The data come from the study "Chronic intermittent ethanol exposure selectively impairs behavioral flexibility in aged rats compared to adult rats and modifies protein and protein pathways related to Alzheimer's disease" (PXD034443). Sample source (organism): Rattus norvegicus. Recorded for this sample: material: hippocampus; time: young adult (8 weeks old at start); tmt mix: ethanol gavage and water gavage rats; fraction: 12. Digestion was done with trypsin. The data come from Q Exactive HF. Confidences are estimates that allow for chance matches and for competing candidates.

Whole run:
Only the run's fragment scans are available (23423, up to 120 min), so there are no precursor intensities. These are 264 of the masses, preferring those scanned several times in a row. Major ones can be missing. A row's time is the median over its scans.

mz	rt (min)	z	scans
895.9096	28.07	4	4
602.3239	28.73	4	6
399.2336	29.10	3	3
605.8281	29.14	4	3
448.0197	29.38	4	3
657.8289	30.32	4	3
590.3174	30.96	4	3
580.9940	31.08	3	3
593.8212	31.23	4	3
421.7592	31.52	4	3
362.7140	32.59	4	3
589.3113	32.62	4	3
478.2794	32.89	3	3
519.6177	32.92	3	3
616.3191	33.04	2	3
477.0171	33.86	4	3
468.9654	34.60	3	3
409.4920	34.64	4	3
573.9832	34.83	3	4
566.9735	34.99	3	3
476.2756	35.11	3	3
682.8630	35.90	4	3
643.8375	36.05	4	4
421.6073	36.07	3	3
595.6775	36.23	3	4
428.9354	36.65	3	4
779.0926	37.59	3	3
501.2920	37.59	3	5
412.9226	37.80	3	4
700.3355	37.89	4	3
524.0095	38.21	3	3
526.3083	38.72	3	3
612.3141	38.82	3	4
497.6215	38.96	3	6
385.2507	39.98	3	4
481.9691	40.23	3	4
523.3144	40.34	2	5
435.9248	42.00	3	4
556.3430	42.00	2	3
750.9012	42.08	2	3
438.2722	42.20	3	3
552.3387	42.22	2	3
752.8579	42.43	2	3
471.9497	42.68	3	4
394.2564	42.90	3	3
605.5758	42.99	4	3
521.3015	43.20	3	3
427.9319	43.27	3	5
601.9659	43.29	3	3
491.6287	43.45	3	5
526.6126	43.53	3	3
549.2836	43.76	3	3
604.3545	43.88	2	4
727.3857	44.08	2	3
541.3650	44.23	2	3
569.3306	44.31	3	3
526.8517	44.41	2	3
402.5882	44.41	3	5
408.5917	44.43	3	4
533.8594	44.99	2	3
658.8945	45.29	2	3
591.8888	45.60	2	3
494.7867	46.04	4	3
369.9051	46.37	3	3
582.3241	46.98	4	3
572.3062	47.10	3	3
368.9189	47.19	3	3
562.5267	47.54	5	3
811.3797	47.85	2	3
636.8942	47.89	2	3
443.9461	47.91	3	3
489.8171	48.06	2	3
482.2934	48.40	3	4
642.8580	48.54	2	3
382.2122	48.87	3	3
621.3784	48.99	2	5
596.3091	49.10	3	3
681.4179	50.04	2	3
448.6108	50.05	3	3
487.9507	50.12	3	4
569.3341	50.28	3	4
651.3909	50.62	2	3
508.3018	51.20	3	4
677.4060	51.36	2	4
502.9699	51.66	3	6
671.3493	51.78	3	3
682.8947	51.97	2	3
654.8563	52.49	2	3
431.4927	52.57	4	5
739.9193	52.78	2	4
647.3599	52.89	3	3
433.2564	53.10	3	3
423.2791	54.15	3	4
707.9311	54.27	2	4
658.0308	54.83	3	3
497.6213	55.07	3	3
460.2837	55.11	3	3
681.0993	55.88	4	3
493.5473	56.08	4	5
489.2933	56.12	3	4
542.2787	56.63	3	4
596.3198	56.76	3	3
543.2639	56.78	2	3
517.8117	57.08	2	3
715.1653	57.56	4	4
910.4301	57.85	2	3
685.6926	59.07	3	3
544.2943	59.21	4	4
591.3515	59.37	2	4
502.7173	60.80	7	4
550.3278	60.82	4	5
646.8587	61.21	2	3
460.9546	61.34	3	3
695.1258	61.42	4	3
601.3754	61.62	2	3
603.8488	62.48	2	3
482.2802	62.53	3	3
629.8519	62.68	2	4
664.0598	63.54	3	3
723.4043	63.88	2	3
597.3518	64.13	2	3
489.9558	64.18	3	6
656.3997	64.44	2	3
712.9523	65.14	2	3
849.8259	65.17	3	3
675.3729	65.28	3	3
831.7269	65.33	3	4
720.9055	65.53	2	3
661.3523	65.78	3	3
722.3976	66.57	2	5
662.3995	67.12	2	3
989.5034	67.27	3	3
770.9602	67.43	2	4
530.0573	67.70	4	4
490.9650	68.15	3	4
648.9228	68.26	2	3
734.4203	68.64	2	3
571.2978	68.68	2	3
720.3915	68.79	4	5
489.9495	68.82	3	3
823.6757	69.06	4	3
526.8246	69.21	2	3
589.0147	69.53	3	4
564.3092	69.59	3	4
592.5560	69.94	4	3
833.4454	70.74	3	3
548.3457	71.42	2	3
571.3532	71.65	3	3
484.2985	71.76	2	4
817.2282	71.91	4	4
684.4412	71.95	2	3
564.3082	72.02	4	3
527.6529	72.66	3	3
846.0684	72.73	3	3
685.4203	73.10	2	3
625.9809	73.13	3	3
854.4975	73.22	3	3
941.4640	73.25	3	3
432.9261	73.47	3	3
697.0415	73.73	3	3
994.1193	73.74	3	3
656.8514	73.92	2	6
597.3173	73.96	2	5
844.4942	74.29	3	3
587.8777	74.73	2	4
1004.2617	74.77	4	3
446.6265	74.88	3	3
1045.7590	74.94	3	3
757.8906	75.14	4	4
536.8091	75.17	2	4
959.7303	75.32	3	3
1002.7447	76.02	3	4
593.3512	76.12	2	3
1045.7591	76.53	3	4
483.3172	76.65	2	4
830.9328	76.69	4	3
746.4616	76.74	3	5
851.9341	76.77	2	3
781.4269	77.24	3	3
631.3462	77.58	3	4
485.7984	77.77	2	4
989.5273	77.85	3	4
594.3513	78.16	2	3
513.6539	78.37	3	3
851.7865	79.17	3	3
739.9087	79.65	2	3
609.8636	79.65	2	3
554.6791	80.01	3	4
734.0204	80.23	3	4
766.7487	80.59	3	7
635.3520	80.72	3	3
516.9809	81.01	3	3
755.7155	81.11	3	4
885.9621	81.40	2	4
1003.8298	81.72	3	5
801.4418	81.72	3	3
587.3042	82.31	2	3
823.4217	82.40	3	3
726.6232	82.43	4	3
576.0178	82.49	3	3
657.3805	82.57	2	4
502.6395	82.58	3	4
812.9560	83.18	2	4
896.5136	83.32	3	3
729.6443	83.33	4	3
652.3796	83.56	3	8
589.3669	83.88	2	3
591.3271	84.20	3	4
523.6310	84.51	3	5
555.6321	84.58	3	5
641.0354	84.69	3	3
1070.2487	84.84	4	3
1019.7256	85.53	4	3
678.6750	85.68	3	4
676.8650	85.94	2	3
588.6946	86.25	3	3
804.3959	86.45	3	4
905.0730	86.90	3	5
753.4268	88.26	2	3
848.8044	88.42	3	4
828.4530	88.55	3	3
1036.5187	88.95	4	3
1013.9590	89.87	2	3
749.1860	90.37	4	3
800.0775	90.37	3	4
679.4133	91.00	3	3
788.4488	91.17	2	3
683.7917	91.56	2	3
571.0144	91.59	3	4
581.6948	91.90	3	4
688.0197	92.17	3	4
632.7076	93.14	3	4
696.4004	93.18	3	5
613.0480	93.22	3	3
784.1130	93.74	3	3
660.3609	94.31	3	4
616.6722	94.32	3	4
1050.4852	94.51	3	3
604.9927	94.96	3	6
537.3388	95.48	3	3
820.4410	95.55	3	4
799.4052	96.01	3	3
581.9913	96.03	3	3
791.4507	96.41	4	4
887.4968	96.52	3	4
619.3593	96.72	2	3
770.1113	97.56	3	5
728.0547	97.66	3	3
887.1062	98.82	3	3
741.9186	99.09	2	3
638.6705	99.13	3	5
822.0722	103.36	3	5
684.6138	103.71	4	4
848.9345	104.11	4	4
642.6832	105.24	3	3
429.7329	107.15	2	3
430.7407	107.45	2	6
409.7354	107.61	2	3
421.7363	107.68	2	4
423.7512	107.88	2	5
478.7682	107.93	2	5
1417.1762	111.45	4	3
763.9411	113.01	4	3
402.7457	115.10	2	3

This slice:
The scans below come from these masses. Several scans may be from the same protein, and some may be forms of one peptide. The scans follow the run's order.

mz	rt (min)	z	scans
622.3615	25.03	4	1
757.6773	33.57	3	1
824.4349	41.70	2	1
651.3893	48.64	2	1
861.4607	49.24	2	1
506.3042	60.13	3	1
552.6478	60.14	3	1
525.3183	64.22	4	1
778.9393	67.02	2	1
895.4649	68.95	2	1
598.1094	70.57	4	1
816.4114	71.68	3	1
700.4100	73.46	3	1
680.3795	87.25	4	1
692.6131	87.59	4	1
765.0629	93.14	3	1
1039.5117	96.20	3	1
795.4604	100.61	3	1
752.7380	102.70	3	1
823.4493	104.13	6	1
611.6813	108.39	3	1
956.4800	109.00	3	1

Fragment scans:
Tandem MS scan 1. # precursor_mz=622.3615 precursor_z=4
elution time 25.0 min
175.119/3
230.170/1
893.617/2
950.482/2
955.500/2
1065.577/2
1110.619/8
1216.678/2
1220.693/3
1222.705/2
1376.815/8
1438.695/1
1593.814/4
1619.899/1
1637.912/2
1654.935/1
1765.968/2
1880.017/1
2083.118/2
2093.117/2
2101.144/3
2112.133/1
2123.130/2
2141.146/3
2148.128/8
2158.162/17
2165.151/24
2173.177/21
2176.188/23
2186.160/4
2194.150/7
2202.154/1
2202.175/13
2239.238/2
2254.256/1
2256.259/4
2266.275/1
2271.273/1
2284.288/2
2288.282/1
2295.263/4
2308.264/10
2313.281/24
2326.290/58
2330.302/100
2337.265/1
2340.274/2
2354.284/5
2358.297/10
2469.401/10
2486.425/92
Likeliest peptide: [TMTpro]-K[TMTpro]RPAAEDSSSQNK[TMTpro]R - probable
Labelled peaks:
* 175.119 = y1
* 893.617 = b2
* 1110.619 = y7
* 1376.815 = b7
* 1593.814 = y12
* 1619.899 = b10-H2O
* 1637.912 = b10
* 1765.968 = b11
* 1880.017 = b12
* 2486.425 = p

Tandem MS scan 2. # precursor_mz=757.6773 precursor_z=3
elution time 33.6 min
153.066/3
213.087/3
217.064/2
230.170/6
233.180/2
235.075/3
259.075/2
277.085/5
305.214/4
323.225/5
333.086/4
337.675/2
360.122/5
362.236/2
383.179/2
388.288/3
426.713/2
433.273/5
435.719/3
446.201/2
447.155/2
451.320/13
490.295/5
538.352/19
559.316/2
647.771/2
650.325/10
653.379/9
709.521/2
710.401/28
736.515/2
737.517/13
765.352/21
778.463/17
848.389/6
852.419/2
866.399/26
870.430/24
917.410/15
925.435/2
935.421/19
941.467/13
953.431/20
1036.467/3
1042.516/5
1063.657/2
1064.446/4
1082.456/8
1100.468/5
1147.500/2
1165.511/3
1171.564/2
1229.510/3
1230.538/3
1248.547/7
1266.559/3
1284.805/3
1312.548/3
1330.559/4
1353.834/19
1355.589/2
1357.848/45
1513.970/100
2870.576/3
Likeliest peptide: [TMTpro]-GAGC[Carbamidomethyl]DTSM[Oxidation]ETAC[Carbamidomethyl]GDSK[TMTpro] - secure
Labelled peaks:
* 217.064 = int. SM[Oxidation]-H2O
* 235.075 = int. SM[Oxidation]
* 259.075 = int. M[Oxidation]E-H2O
* 277.085 = int. M[Oxidation]E
* 305.214 = cleaved tag
* 333.086 = int. GC[Carbamidomethyl]D
* 362.236 = b1
* 426.713 = y5-H2O^2
* 433.273 = b2
* 435.719 = y5^2
* 451.320 = y1
* 490.295 = b3
* 538.352 = y2
* 650.325 = b4
* 653.379 = y3
* 710.401 = y4
* 765.352 = b5
* 848.389 = b6-H2O
* 852.419 = y5-H2O
* 866.399 = b6
* 870.430 = y5
* 925.435 = a7
* 935.421 = b7-H2O
* 941.467 = y6
* 953.431 = b7
* 1036.467 = b8-CH4SO
* 1042.516 = y7
* 1082.456 = b8-H2O
* 1100.468 = b8
* 1165.511 = b9-CH4SO
* 1171.564 = y8
* 1229.510 = b9
* 1266.559 = b10-CH4SO
* 1312.548 = b10-H2O
* 1330.559 = b10

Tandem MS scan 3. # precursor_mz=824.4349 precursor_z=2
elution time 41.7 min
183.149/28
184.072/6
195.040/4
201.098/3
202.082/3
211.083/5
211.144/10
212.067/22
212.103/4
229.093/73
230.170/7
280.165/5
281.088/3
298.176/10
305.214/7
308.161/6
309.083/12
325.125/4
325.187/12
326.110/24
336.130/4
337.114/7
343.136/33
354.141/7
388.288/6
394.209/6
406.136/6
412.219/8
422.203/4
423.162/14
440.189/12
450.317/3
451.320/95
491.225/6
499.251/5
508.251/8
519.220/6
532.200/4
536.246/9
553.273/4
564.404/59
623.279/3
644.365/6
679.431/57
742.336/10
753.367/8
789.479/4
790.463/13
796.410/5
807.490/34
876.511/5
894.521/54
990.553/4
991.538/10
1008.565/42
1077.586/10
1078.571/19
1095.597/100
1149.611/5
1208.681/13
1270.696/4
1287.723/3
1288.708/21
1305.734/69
Likeliest peptide: NNNPISNSQDIK[TMTpro] - secure
Labelled peaks:
* 183.149 = int. PI-CO
* 184.072 = int. SN-H2O
* 201.098 = a2
* 202.082 = int. SN
* 211.083 = b2-H2O
* 211.144 = int. PI
* 212.067 = b2-NH3
* 212.103 = int. NP
* 229.093 = b2
* 280.165 = int. PIS-H2O
* 298.176 = int. PIS
* 305.214 = cleaved tag
* 325.125 = b3-H2O
* 325.187 = int. NPI
* 326.110 = b3-NH3
* 343.136 = b3
* 412.219 = int. NPIS
* 423.162 = b4-NH3
* 440.189 = b4
* 451.320 = y1
* 499.251 = int. PISNS
* 536.246 = b5-NH3
* 553.273 = b5
* 564.404 = y2
* 623.279 = b6-NH3
* 644.365 = y9-H2O^2
* 679.431 = y3
* 789.479 = y4-H2O
* 790.463 = y4-NH3
* 807.490 = y4
* 876.511 = y5-H2O
* 894.521 = y5
* 990.553 = y6-H2O
* 991.538 = y6-NH3
* 1008.565 = y6
* 1077.586 = y7-H2O
* 1078.571 = y7-NH3
* 1095.597 = y7
* 1208.681 = y8
* 1287.723 = y9-H2O
* 1288.708 = y9-NH3
* 1305.734 = y9

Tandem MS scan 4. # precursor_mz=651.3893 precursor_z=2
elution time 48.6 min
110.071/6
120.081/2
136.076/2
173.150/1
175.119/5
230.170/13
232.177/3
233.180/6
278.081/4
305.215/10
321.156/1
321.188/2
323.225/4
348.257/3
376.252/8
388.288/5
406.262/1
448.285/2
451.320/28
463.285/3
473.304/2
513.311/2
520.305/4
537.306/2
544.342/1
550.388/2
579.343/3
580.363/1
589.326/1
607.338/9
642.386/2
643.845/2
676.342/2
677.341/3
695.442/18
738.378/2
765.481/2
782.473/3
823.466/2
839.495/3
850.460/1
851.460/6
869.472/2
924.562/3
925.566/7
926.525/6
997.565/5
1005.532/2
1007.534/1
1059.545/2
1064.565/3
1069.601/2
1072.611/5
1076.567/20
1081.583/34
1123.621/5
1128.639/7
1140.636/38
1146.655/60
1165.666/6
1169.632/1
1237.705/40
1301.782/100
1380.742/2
Likeliest peptide: [TMTpro]-ASGSPFK[TMTpro] - probable
Labelled peaks:
* 120.081 = F immonium
* 305.215 = cleaved tag
* 348.257 = a1
* 376.252 = b1
* 451.320 = y1
* 463.285 = b2
* 520.305 = b3
* 579.343 = a4
* 589.326 = b4-H2O
* 607.338 = b4
* 642.386 = p-H2O^2
* 695.442 = y3
* 782.473 = y4
* 823.466 = a6
* 839.495 = y5
* 851.460 = b6
* 926.525 = y6

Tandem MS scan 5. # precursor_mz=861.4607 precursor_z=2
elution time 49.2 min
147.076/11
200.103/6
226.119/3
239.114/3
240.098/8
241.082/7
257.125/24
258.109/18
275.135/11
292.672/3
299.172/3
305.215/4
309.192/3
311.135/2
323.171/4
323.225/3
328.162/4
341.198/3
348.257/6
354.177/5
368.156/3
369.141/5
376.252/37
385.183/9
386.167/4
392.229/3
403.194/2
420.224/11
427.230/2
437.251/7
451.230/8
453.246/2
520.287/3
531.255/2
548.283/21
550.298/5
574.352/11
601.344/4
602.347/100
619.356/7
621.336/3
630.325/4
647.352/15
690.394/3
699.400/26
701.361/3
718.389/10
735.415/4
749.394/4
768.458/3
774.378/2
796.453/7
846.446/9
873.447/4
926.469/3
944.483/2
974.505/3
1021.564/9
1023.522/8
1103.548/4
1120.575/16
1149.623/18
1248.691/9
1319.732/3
Likeliest peptide: [TMTpro]-APEPPPQQVAQQQ - secure
Labelled peaks:
* 147.076 = y1
* 200.103 = int. AQ
* 226.119 = int. PQ
* 257.125 = y2-H2O
* 258.109 = y2-NH3
* 275.135 = y2
* 299.172 = int. QVA
* 305.215 = cleaved tag
* 323.171 = int. PPQ
* 328.162 = int. AQQ
* 348.257 = a1
* 354.177 = int. PQQ
* 376.252 = b1
* 385.183 = y3-H2O
* 386.167 = y3-NH3
* 403.194 = y3
* 420.224 = int. PPPQ
* 427.230 = int. QQVA
* 451.230 = int. PPQQ
* 453.246 = int. PQQV
* 548.283 = int. PPPQQ
* 550.298 = int. PPQQV
* 574.352 = a3
* 602.347 = b3
* 621.336 = int. PPQQVA
* 647.352 = int. PPPQQV
* 699.400 = b4
* 701.361 = y6
* 768.458 = a5
* 796.453 = b5
* 926.469 = y8
* 1021.564 = b7
* 1023.522 = y9
* 1103.548 = y10-NH3
* 1120.575 = y10
* 1149.623 = b8
* 1248.691 = b9
* 1319.732 = b10

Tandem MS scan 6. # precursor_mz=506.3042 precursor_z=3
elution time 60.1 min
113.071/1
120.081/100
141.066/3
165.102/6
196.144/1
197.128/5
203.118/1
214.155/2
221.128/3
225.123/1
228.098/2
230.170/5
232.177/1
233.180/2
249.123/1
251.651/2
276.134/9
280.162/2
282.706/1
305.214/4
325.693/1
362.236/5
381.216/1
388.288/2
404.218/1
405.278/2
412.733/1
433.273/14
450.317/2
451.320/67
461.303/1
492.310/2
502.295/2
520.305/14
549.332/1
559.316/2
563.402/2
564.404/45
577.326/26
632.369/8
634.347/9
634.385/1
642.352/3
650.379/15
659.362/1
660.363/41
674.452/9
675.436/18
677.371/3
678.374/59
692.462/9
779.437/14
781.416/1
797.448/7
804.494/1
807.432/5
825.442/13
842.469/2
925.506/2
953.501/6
Likeliest peptide: [TMTpro]-GASGTFQLK[TMTpro] - secure
Labelled peaks:
* 120.081 = F immonium
* 221.128 = int. TF-CO
* 249.123 = int. TF
* 276.134 = int. FQ
* 282.706 = y2^2
* 305.214 = cleaved tag
* 362.236 = b1
* 405.278 = a2
* 433.273 = b2
* 451.320 = y1
* 492.310 = a3
* 502.295 = b3-H2O
* 520.305 = b3
* 549.332 = a4
* 559.316 = b4-H2O
* 564.404 = y2
* 577.326 = b4
* 650.379 = a5
* 660.363 = b5-H2O
* 674.452 = y3-H2O
* 675.436 = y3-NH3
* 678.374 = b5
* 692.462 = y3
* 797.448 = a6
* 807.432 = b6-H2O
* 825.442 = b6
* 925.506 = a7
* 953.501 = b7

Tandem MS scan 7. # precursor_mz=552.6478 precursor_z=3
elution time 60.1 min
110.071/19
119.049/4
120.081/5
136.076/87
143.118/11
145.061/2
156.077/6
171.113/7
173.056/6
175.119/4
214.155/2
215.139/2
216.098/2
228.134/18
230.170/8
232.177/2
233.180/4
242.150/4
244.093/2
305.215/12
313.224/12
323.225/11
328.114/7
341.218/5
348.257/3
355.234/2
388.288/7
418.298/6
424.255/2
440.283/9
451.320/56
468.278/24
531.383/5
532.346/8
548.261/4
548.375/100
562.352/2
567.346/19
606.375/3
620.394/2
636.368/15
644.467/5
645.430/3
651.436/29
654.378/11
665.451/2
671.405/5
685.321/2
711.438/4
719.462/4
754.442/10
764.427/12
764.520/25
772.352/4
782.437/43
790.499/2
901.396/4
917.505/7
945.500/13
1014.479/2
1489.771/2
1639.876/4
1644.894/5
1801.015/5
Likeliest peptide: [TMTpro]-YVSQYYPK[TMTpro] - secure
Labelled peaks:
* 136.076 = Y immonium
* 216.098 = int. SQ
* 305.215 = cleaved tag
* 440.283 = a1
* 451.320 = y1
* 468.278 = b1
* 548.375 = y2
* 567.346 = b2
* 636.368 = b3-H2O
* 654.378 = b3
* 711.438 = y3
* 754.442 = a4
* 764.427 = b4-H2O
* 782.437 = b4
* 917.505 = a5
* 945.500 = b5

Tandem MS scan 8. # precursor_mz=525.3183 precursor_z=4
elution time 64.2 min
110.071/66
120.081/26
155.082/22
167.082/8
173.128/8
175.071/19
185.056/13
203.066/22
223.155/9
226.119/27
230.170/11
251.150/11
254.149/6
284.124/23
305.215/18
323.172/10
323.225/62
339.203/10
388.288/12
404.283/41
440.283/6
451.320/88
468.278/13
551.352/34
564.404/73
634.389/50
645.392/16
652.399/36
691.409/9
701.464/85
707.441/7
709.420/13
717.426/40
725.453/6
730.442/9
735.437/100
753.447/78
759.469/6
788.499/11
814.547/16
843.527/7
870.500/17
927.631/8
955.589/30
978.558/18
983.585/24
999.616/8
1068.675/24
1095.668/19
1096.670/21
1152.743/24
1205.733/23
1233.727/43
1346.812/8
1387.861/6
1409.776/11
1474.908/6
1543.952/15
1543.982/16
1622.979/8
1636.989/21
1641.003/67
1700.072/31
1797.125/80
Likeliest peptide: [TMTpro]-DSVPGVSPQLLHIK[TMTpro] - probable
Labelled peaks:
* 110.071 = H immonium
* 254.149 = int. VPG
* 305.215 = cleaved tag
* 339.203 = int. PQL
* 451.320 = y1
* 564.404 = y2
* 701.464 = y3
* 814.547 = y4
* 927.631 = y5
* 1152.743 = y7
* 1474.908 = y11-H2O

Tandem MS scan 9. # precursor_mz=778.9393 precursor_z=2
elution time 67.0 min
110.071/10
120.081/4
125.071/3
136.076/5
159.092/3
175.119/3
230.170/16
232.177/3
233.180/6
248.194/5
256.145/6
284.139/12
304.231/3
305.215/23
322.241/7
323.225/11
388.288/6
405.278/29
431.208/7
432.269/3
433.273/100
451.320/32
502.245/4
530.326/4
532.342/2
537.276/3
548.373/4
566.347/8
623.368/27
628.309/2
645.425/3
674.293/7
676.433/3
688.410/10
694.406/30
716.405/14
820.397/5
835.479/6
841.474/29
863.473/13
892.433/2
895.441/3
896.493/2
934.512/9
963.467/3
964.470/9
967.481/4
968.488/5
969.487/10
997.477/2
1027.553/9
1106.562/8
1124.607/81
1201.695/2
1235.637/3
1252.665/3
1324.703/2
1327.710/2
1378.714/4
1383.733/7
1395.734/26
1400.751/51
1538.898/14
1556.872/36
Likeliest peptide: [TMTpro]-QPWFAGDK[TMTpro] - secure
Labelled peaks:
* 120.081 = F immonium
* 159.092 = W immonium
* 256.145 = int. PW-CO
* 284.139 = int. PW
* 305.215 = cleaved tag
* 405.278 = a1
* 431.208 = int. PWF
* 433.273 = b1
* 451.320 = y1
* 502.245 = int. PWFA
* 530.326 = b2
* 566.347 = y2
* 623.368 = y3
* 674.293 = int. PWFAGD
* 688.410 = a3
* 694.406 = y4
* 716.405 = b3
* 835.479 = a4
* 841.474 = y5
* 863.473 = b4
* 934.512 = b5
* 1027.553 = y6
* 1106.562 = b7
* 1124.607 = y7
* 1556.872 = p

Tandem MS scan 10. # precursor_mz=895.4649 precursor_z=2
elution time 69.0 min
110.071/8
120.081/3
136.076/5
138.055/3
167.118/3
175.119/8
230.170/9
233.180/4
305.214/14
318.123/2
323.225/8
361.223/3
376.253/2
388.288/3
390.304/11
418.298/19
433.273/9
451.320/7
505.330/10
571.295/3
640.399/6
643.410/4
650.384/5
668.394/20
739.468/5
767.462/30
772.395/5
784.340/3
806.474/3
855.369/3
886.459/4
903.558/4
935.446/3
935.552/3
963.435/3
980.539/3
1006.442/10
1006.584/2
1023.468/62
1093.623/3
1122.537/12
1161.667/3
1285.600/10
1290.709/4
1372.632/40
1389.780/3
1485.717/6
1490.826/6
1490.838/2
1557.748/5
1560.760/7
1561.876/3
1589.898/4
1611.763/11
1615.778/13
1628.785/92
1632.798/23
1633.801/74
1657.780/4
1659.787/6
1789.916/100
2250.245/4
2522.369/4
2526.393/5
Likeliest peptide: [TMTpro]-ISYVPAASFQSC[Carbamidomethyl]R - secure
Labelled peaks:
* 120.081 = F immonium
* 136.076 = Y immonium
* 175.119 = y1
* 305.214 = cleaved tag
* 318.123 = y2-NH3
* 390.304 = a1
* 418.298 = b1
* 505.330 = b2
* 640.399 = a3
* 650.384 = b3-H2O
* 668.394 = b3
* 739.468 = a4
* 767.462 = b4
* 784.340 = y6
* 886.459 = p-H2O^2
* 935.552 = b6
* 1006.442 = y9-NH3
* 1006.584 = b7
* 1023.468 = y9
* 1093.623 = b8
* 1122.537 = y10
* 1285.600 = y11
* 1372.632 = y12
* 1789.916 = p

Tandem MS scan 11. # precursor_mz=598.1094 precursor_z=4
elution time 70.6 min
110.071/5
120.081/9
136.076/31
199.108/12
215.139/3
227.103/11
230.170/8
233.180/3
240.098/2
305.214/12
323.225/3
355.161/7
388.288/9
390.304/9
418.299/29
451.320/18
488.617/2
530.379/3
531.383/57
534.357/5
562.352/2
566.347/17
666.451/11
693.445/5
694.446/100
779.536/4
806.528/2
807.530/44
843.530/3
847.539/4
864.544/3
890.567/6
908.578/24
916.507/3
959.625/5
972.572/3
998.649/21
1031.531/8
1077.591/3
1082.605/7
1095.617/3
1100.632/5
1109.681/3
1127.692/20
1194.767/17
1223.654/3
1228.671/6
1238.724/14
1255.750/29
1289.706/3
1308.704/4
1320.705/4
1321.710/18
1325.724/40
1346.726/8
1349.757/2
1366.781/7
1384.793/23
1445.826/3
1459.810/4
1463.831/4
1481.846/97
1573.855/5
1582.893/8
Likeliest peptide: [TMTpro]-ILYLTPEQEK[TMTpro]DK[TMTpro] - secure
Labelled peaks:
* 136.076 = Y immonium
* 199.108 = int. TP
* 215.139 = int. LT
* 227.103 = int. PE
* 305.214 = cleaved tag
* 355.161 = int. PEQ
* 390.304 = a1
* 418.299 = b1
* 451.320 = y1
* 531.383 = b2
* 534.357 = int. EK[TMTpro]-CO
* 562.352 = int. EK[TMTpro]
* 566.347 = y2
* 666.451 = a3
* 694.446 = b3
* 779.536 = a4
* 807.530 = b4
* 890.567 = b5-H2O
* 908.578 = b5
* 916.507 = int. PEQEK[TMTpro]
* 998.649 = y3
* 1031.531 = int. PEQEK[TMTpro]D
* 1109.681 = y4-H2O
* 1127.692 = y4
* 1238.724 = y5-NH3
* 1255.750 = y5
* 1366.781 = y6-H2O
* 1384.793 = y6
* 1463.831 = y7-H2O
* 1481.846 = y7
* 1582.893 = y8

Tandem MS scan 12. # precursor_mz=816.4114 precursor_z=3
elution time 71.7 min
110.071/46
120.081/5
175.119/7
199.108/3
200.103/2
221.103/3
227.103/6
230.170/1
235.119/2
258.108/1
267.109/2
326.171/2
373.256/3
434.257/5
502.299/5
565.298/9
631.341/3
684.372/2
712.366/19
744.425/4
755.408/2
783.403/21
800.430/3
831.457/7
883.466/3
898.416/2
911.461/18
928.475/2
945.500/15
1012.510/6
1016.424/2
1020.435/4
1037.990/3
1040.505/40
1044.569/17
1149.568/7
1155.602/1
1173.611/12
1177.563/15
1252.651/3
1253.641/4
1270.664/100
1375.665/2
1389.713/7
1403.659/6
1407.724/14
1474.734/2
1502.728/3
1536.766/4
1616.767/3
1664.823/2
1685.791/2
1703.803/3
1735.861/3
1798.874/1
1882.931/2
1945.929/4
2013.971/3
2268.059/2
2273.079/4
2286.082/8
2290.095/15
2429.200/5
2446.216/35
Likeliest peptide: [TMTpro]-EMFAQEHPEVNSLEEVVR - secure
Labelled peaks:
* 110.071 = H immonium
* 120.081 = F immonium
* 175.119 = y1
* 199.108 = int. PE-CO
* 200.103 = int. AQ
* 227.103 = int. PE
* 235.119 = int. HP
* 258.108 = int. QE
* 267.109 = int. EH
* 326.171 = int. PEV
* 373.256 = y3
* 434.257 = b1
* 502.299 = y4
* 565.298 = b2
* 631.341 = y5
* 684.372 = a3
* 712.366 = b3
* 744.425 = y6
* 755.408 = a4
* 783.403 = b4
* 831.457 = y7
* 883.466 = a5
* 911.461 = b5
* 928.475 = y8-NH3
* 945.500 = y8
* 1012.510 = a6
* 1037.990 = b15^2
* 1040.505 = b6
* 1044.569 = y9
* 1149.568 = a7
* 1155.602 = y10-H2O
* 1173.611 = y10
* 1177.563 = b7
* 1252.651 = y11-H2O
* 1253.641 = y11-NH3
* 1270.664 = y11
* 1375.665 = a9
* 1389.713 = y12-H2O
* 1403.659 = b9
* 1407.724 = y12
* 1474.734 = a10
* 1502.728 = b10
* 1536.766 = y13
* 1616.767 = b11
* 1664.823 = y14
* 1685.791 = b12-H2O
* 1703.803 = b12
* 1735.861 = y15
* 1798.874 = b13-H2O
* 1882.931 = y16
* 1945.929 = b14
* 2013.971 = y17

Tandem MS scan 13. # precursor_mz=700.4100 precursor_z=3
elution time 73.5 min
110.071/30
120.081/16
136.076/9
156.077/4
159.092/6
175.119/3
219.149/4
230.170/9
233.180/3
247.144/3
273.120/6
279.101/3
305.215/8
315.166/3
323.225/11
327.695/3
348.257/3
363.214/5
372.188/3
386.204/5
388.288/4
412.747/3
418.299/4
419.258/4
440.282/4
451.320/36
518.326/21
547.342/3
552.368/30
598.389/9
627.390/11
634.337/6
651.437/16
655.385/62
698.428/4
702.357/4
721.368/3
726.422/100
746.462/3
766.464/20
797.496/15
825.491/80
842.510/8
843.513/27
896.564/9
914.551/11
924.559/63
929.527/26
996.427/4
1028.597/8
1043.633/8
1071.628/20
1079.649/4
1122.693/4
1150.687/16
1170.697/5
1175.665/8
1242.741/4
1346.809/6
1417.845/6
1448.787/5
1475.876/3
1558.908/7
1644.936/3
Likeliest peptide: [TMTpro]-NVHAVVFVYDVTK[TMTpro] - secure
Labelled peaks:
* 110.071 = H immonium
* 120.081 = F immonium
* 136.076 = Y immonium
* 219.149 = int. VF-CO
* 247.144 = int. VF
* 305.215 = cleaved tag
* 419.258 = b1
* 451.320 = y1
* 518.326 = b2
* 552.368 = y2
* 627.390 = a3
* 651.437 = y3
* 655.385 = b3
* 698.428 = a4
* 726.422 = b4
* 766.464 = y4
* 797.496 = a5
* 825.491 = b5
* 896.564 = a6
* 924.559 = b6
* 929.527 = y5
* 1028.597 = y6
* 1043.633 = a7
* 1071.628 = b7
* 1170.697 = b8
* 1175.665 = y7
* 1448.787 = b10

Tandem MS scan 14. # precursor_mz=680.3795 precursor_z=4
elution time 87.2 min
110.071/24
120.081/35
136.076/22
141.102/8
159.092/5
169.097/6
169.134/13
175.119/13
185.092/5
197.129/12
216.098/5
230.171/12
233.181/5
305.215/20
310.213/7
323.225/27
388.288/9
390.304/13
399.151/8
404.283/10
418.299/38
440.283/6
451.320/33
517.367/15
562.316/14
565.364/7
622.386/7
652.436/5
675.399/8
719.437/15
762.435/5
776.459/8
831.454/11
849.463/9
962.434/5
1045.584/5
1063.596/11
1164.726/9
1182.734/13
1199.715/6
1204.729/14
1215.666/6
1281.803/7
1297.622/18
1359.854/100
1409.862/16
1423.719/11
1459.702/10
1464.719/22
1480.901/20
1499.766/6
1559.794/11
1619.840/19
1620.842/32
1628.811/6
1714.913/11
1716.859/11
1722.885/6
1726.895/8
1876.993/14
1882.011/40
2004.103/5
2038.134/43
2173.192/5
Likeliest peptide: [TMTpro]-EQLSSLTPVLMPSPSAGPGNK[TMTpro] - probable
Labelled peaks:
* 305.215 = cleaved tag
* 451.320 = y1
* 562.316 = b2
* 565.364 = y2
* 622.386 = y3
* 675.399 = b3
* 719.437 = y4
* 762.435 = b4
* 776.459 = y5
* 831.454 = b5-H2O
* 849.463 = b5
* 1045.584 = b7-H2O
* 1063.596 = b7
* 1215.666 = y10

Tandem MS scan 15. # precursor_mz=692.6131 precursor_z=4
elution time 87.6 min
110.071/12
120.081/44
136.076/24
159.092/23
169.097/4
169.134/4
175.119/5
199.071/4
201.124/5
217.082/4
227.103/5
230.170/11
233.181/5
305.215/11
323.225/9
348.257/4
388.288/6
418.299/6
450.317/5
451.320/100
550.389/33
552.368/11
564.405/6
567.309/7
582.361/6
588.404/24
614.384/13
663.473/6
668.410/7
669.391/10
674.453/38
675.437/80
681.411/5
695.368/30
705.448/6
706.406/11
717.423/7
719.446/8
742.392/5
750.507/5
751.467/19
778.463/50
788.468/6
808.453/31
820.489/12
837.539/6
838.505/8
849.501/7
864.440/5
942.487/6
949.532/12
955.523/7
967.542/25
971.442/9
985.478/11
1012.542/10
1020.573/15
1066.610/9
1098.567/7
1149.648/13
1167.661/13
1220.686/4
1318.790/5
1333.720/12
Likeliest peptide: [TMTpro]-FDQLFGSTITSC[Carbamidomethyl]QQAPETK[TMTpro] with an M+1 precursor - secure
Labelled peaks:
* 120.081 = F immonium
* 305.215 = cleaved tag
* 451.320 = y1
* 552.368 = y2
* 567.309 = b2
* 681.411 = y3
* 695.368 = b3
* 778.463 = y4
* 808.453 = b4
* 849.501 = y5
* 955.523 = b5
* 1012.542 = b6

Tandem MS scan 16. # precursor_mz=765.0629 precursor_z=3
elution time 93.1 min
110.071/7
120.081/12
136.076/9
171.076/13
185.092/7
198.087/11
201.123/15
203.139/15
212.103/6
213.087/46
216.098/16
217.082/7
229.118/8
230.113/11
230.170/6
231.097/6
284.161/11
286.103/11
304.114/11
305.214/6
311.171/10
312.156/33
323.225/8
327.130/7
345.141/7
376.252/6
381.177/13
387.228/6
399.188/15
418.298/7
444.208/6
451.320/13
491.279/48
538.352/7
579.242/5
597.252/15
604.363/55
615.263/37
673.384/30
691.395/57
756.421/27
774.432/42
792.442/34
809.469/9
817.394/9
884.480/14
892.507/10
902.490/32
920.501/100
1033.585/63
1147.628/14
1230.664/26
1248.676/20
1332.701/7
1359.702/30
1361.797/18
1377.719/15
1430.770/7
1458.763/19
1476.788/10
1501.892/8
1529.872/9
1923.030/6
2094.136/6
Likeliest peptide: [TMTpro]-ADISTQINTEVPDVSTDLA - secure
Labelled peaks:
* 185.092 = int. PD-CO
* 198.087 = int. NT-H2O
* 201.123 = int. IS
* 203.139 = y2
* 212.103 = int. TQ-H2O
* 213.087 = int. PD
* 216.098 = int. NT
* 217.082 = int. TD
* 229.118 = int. DI
* 230.113 = int. TQ
* 231.097 = int. TE
* 286.103 = int. STD-H2O
* 304.114 = int. STD
* 305.214 = cleaved tag
* 312.156 = int. VPD
* 327.130 = int. NTE-H2O
* 345.141 = int. NTE
* 376.252 = b1
* 399.188 = int. PDVS
* 444.208 = int. NTEV
* 491.279 = b2
* 604.363 = b3
* 615.263 = int. PDVSTD
* 673.384 = b4-H2O
* 691.395 = b4
* 774.432 = b5-H2O
* 792.442 = b5
* 817.394 = y8
* 892.507 = a6
* 902.490 = b6-H2O
* 920.501 = b6
* 1033.585 = b7
* 1147.628 = b8
* 1230.664 = b9-H2O
* 1248.676 = b9
* 1359.702 = b10-H2O
* 1377.719 = b10
* 1476.788 = b11

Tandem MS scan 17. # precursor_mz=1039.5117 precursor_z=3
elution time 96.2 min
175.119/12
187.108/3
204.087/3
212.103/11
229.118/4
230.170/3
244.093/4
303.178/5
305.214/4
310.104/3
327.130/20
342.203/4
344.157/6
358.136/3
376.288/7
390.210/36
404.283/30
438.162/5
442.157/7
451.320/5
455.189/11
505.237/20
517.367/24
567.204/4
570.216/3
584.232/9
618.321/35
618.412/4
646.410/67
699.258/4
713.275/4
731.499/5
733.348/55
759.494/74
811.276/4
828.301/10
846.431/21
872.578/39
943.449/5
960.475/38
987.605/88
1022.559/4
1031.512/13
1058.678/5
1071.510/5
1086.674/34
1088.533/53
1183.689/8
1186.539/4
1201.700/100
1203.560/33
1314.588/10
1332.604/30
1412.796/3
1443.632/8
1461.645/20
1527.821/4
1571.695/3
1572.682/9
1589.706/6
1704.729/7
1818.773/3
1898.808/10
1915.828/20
Likeliest peptide: [TMTpro]-VIELLDVDPNDQEEDGANIDLDSQR - secure
Labelled peaks:
* 175.119 = y1
* 212.103 = int. PN
* 229.118 = int. LD
* 244.093 = int. DQ
* 303.178 = y2
* 305.214 = cleaved tag
* 327.130 = int. DPN
* 342.203 = int. LLD
* 358.136 = int. NDQ
* 376.288 = a1
* 390.210 = y3
* 404.283 = b1
* 442.157 = int. DPND
* 455.189 = int. PNDQ
* 505.237 = y4
* 517.367 = b2
* 584.232 = int. PNDQE
* 618.321 = y5
* 618.412 = a3
* 646.410 = b3
* 713.275 = int. PNDQEE
* 731.499 = a4
* 733.348 = y6
* 759.494 = b4
* 846.431 = y7
* 872.578 = b5
* 943.449 = y8-NH3
* 960.475 = y8
* 987.605 = b6
* 1031.512 = y9
* 1058.678 = a7
* 1071.510 = y10-NH3
* 1086.674 = b7
* 1088.533 = y10
* 1183.689 = b8-H2O
* 1186.539 = y11-NH3
* 1201.700 = b8
* 1203.560 = y11
* 1314.588 = y12-H2O
* 1332.604 = y12
* 1412.796 = b10
* 1443.632 = y13-H2O
* 1461.645 = y13
* 1527.821 = b11
* 1571.695 = y14-H2O
* 1572.682 = y14-NH3
* 1589.706 = y14
* 1704.729 = y15
* 1818.773 = y16
* 1898.808 = y17-NH3
* 1915.828 = y17

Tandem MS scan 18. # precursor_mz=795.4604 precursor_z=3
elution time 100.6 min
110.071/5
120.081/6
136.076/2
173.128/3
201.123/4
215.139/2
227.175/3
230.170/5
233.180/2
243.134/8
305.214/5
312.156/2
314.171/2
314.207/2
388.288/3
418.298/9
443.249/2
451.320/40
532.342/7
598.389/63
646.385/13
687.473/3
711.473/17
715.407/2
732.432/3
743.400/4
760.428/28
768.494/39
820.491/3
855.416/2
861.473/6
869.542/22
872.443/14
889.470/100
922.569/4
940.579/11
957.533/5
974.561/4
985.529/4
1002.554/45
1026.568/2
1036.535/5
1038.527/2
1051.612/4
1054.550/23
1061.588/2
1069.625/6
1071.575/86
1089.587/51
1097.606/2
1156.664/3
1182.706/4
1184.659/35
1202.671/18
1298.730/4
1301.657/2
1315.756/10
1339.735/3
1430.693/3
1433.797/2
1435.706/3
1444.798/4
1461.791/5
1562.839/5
Likeliest peptide: [TMTpro]-LNNNEISILEATGLFK[TMTpro] - secure
Labelled peaks:
* 120.081 = F immonium
* 173.128 = int. IS-CO
* 201.123 = int. IS
* 215.139 = int. EI-CO
* 227.175 = int. IL
* 243.134 = int. EI
* 305.214 = cleaved tag
* 314.171 = int. LEA
* 314.207 = int. ISI
* 418.298 = b1
* 443.249 = int. EISI
* 451.320 = y1
* 532.342 = b2
* 598.389 = y2
* 646.385 = b3
* 711.473 = y3
* 732.432 = a4
* 743.400 = b4-NH3
* 760.428 = b4
* 768.494 = y4
* 861.473 = a5
* 869.542 = y5
* 872.443 = b5-NH3
* 889.470 = b5
* 922.569 = y6-H2O
* 940.579 = y6
* 974.561 = a6
* 985.529 = b6-NH3
* 1002.554 = b6
* 1051.612 = y7-H2O
* 1061.588 = a7
* 1069.625 = y7
* 1071.575 = b7-H2O
* 1089.587 = b7
* 1182.706 = y8
* 1184.659 = b8-H2O
* 1202.671 = b8
* 1298.730 = b9-NH3
* 1315.756 = b9
* 1444.798 = b10

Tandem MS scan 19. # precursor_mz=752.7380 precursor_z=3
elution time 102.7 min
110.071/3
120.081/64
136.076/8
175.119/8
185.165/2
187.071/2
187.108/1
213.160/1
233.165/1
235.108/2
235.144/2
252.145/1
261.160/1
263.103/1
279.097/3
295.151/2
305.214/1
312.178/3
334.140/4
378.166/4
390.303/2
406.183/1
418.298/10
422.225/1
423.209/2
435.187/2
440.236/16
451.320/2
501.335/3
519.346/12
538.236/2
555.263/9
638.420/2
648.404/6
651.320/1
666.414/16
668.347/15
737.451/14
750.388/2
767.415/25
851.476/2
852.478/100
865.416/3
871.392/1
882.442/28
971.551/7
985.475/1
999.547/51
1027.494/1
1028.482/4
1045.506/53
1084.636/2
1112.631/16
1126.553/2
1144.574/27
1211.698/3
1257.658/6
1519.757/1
Likeliest peptide: [TMTpro]-ITFADFLVYDVLDQHR - secure
Labelled peaks:
* 110.071 = H immonium
* 120.081 = F immonium
* 136.076 = Y immonium
* 175.119 = y1
* 185.165 = int. LV-CO
* 187.071 = int. AD
* 213.160 = int. LV
* 233.165 = int. FL-CO
* 235.108 = int. DF-CO
* 261.160 = int. FL
* 263.103 = int. DF
* 279.097 = int. YD
* 295.151 = y2-NH3
* 305.214 = cleaved tag
* 312.178 = y2
* 334.140 = int. FAD
* 378.166 = int. VYD
* 390.303 = a1
* 418.298 = b1
* 422.225 = y3-H2O
* 423.209 = y3-NH3
* 435.187 = int. TFAD
* 440.236 = y3
* 501.335 = b2-H2O
* 519.346 = b2
* 538.236 = y4-NH3
* 555.263 = y4
* 638.420 = a3
* 648.404 = b3-H2O
* 651.320 = y5-NH3
* 666.414 = b3
* 668.347 = y5
* 737.451 = b4
* 750.388 = y6-NH3
* 767.415 = y6
* 852.478 = b5
* 865.416 = y7-NH3
* 882.442 = y7
* 971.551 = a6
* 999.547 = b6
* 1027.494 = y8-H2O
* 1028.482 = y8-NH3
* 1045.506 = y8
* 1084.636 = a7
* 1112.631 = b7
* 1144.574 = y9
* 1211.698 = b8
* 1257.658 = y10
* 1519.757 = y12

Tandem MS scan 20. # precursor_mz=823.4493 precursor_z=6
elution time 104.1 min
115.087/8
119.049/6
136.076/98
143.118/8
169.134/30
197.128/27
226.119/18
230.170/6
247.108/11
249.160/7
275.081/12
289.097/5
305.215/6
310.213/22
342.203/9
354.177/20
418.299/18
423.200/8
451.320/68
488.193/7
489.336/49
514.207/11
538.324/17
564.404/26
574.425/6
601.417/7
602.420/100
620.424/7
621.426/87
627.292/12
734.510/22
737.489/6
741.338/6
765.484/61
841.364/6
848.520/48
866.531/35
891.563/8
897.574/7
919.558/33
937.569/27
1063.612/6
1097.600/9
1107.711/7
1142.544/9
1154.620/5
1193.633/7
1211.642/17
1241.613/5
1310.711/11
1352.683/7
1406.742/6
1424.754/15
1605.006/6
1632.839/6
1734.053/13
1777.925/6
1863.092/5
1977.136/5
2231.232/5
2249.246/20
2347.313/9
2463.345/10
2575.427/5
Likeliest peptide: [TMTpro]-LALYTAC[Carbamidomethyl]GGVNPQQC[Carbamidomethyl]LPVLLDVGTNNEELLRDPLYIGLK[TMTpro] - secure
Labelled peaks:
* 136.076 = Y immonium
* 169.134 = int. PV-CO
* 197.128 = int. PV
* 226.119 = int. PQ
* 275.081 = int. C[Carbamidomethyl]GG
* 289.097 = int. QC[Carbamidomethyl]
* 305.215 = cleaved tag
* 310.213 = int. LPV
* 342.203 = int. LLD
* 354.177 = int. PQQ
* 418.299 = b1
* 451.320 = y1
* 489.336 = b2
* 514.207 = int. PQQC[Carbamidomethyl]
* 538.324 = int. PVLLD
* 564.404 = y2
* 574.425 = a3
* 602.420 = b3
* 621.426 = y3
* 627.292 = int. PQQC[Carbamidomethyl]L
* 734.510 = y4
* 737.489 = a4
* 765.484 = b4
* 848.520 = b5-H2O
* 866.531 = b5
* 897.574 = y5
* 919.558 = b6-H2O
* 937.569 = b6
* 1097.600 = b7
* 1107.711 = y7
* 1154.620 = b8
* 1193.633 = b9-H2O
* 1211.642 = b9
* 1310.711 = b10
* 1406.742 = b11-H2O
* 1424.754 = b11
* 1605.006 = y11
* 1632.839 = b13-NH3
* 1734.053 = y12
* 1777.925 = b14
* 1863.092 = y13
* 1977.136 = y14
* 2231.232 = y17-H2O
* 2249.246 = y17
* 2463.345 = y19

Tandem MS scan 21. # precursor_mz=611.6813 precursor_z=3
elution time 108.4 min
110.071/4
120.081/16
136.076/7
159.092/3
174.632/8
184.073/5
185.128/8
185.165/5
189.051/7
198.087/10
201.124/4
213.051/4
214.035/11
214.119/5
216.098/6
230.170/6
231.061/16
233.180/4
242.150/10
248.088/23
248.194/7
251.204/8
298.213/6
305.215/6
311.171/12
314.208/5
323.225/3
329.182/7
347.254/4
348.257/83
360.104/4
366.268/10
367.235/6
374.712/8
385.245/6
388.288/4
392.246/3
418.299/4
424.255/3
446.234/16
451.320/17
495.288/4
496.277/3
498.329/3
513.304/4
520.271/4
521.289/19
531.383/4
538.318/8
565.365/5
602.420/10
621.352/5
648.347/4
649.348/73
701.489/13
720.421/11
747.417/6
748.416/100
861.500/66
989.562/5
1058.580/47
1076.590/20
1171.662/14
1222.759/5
Likeliest peptide: none found

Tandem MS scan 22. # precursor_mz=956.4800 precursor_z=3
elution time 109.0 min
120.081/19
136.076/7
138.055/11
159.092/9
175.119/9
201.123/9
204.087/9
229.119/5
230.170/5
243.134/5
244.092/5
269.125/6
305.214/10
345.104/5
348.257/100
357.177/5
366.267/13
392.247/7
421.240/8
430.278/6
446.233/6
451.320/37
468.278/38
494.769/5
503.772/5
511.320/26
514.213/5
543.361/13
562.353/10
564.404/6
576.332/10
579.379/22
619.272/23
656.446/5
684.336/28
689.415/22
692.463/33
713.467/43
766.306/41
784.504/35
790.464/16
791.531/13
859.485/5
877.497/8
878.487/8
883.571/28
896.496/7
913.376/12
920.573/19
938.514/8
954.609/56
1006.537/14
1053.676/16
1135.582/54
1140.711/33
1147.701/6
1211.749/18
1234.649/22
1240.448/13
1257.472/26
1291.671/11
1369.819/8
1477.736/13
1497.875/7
Likeliest peptide: [TMTpro]-YC[Trioxidation]M[Oxidation]FNDDIQGTASVAVAGILAALR - probable
Labelled peaks:
* 120.081 = F immonium
* 136.076 = Y immonium
* 175.119 = y1
* 201.123 = int. DI-CO
* 229.119 = int. DI
* 305.214 = cleaved tag
* 345.104 = int. NDD
* 357.177 = int. DIQ
* 430.278 = y4
* 468.278 = b1
* 543.361 = y5
* 619.272 = b2
* 656.446 = y6
* 713.467 = y7
* 766.306 = b3
* 784.504 = y8
* 883.571 = y9
* 913.376 = b4
* 954.609 = y10
* 1053.676 = y11
* 1140.711 = y12
* 1211.749 = y13
* 1240.448 = b7-NH3
* 1257.472 = b7
* 1369.819 = y15
* 1497.875 = y16

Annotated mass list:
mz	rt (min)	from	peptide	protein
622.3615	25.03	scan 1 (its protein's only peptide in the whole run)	[TMTpro]-K[TMTpro]RPAAEDSSSQNK[TMTpro]R	Cdkn1b (rests on one peptide)
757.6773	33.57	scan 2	[TMTpro]-GAGC[Carbamidomethyl]DTSM[Oxidation]ETAC[Carbamidomethyl]GDSK[TMTpro]	Tenm4
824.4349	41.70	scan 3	NNNPISNSQDIK[TMTpro]	Tenm4
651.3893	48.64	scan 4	[TMTpro]-ASGSPFK[TMTpro]	Me3
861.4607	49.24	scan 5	[TMTpro]-APEPPPQQVAQQQ	Chd4
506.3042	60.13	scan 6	[TMTpro]-GASGTFQLK[TMTpro]	Hp1bp3
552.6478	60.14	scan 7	[TMTpro]-YVSQYYPK[TMTpro]	Hp1bp3
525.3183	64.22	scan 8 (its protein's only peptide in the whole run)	[TMTpro]-DSVPGVSPQLLHIK[TMTpro]	Plcl2 (rests on one peptide)
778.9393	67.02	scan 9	[TMTpro]-QPWFAGDK[TMTpro]	Gstm6
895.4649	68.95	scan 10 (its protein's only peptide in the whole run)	[TMTpro]-ISYVPAASFQSC[Carbamidomethyl]R	Rtn4r (rests on one peptide)
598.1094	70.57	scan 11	[TMTpro]-ILYLTPEQEK[TMTpro]DK[TMTpro]	Etf1
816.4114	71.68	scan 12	[TMTpro]-EMFAQEHPEVNSLEEVVR	Me3
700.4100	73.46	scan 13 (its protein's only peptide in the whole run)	[TMTpro]-NVHAVVFVYDVTK[TMTpro]	Rab33a (rests on one peptide)
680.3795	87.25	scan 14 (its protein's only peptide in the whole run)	[TMTpro]-EQLSSLTPVLMPSPSAGPGNK[TMTpro]	Col6a3 (rests on one peptide)
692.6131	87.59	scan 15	[TMTpro]-FDQLFGSTITSC[Carbamidomethyl]QQAPETK[TMTpro] with an M+1 precursor	Tenm4
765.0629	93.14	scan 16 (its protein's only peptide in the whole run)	[TMTpro]-ADISTQINTEVPDVSTDLA	Ascc3 (rests on one peptide)
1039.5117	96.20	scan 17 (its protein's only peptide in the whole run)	[TMTpro]-VIELLDVDPNDQEEDGANIDLDSQR	Psmc3 (rests on one peptide)
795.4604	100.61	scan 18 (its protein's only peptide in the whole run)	[TMTpro]-LNNNEISILEATGLFK[TMTpro]	Slit1 (rests on one peptide)
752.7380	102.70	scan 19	[TMTpro]-ITFADFLVYDVLDQHR	Gstm6
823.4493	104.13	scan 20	[TMTpro]-LALYTAC[Carbamidomethyl]GGVNPQQC[Carbamidomethyl]LPVLLDVGTNNEELLRDPLYIGLK[TMTpro]	Me3
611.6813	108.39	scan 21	not assigned	-
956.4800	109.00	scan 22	[TMTpro]-YC[Trioxidation]M[Oxidation]FNDDIQGTASVAVAGILAALR	Me3

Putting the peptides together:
- Scans 2, 3 and 15: 3 peptides of Teneurin transmembrane protein 4 (Tenm4, A0ABK0LJN5). These scans cover residues 922-937, 2549-2560 and 2634-2652 of its 2864 residues.
- Scans 4, 12, 20 and 22: 4 peptides of Malic enzyme (Me3, A0A0G2K4C6). These scans cover residues 263-301, 352-375, 441-458 and 520-526 of its 658 residues.
- Scans 6 and 7: 2 peptides of Heterochromatin protein 1-binding protein 3 (Hp1bp3, Q6P747). These scans cover residues 282-289 and 319-327 of its 553 residues.
- Scans 9 and 19: 2 peptides of Glutathione S-transferase (Gstm6, F7F2N4). These scans cover residues 145-168 of its 218 residues.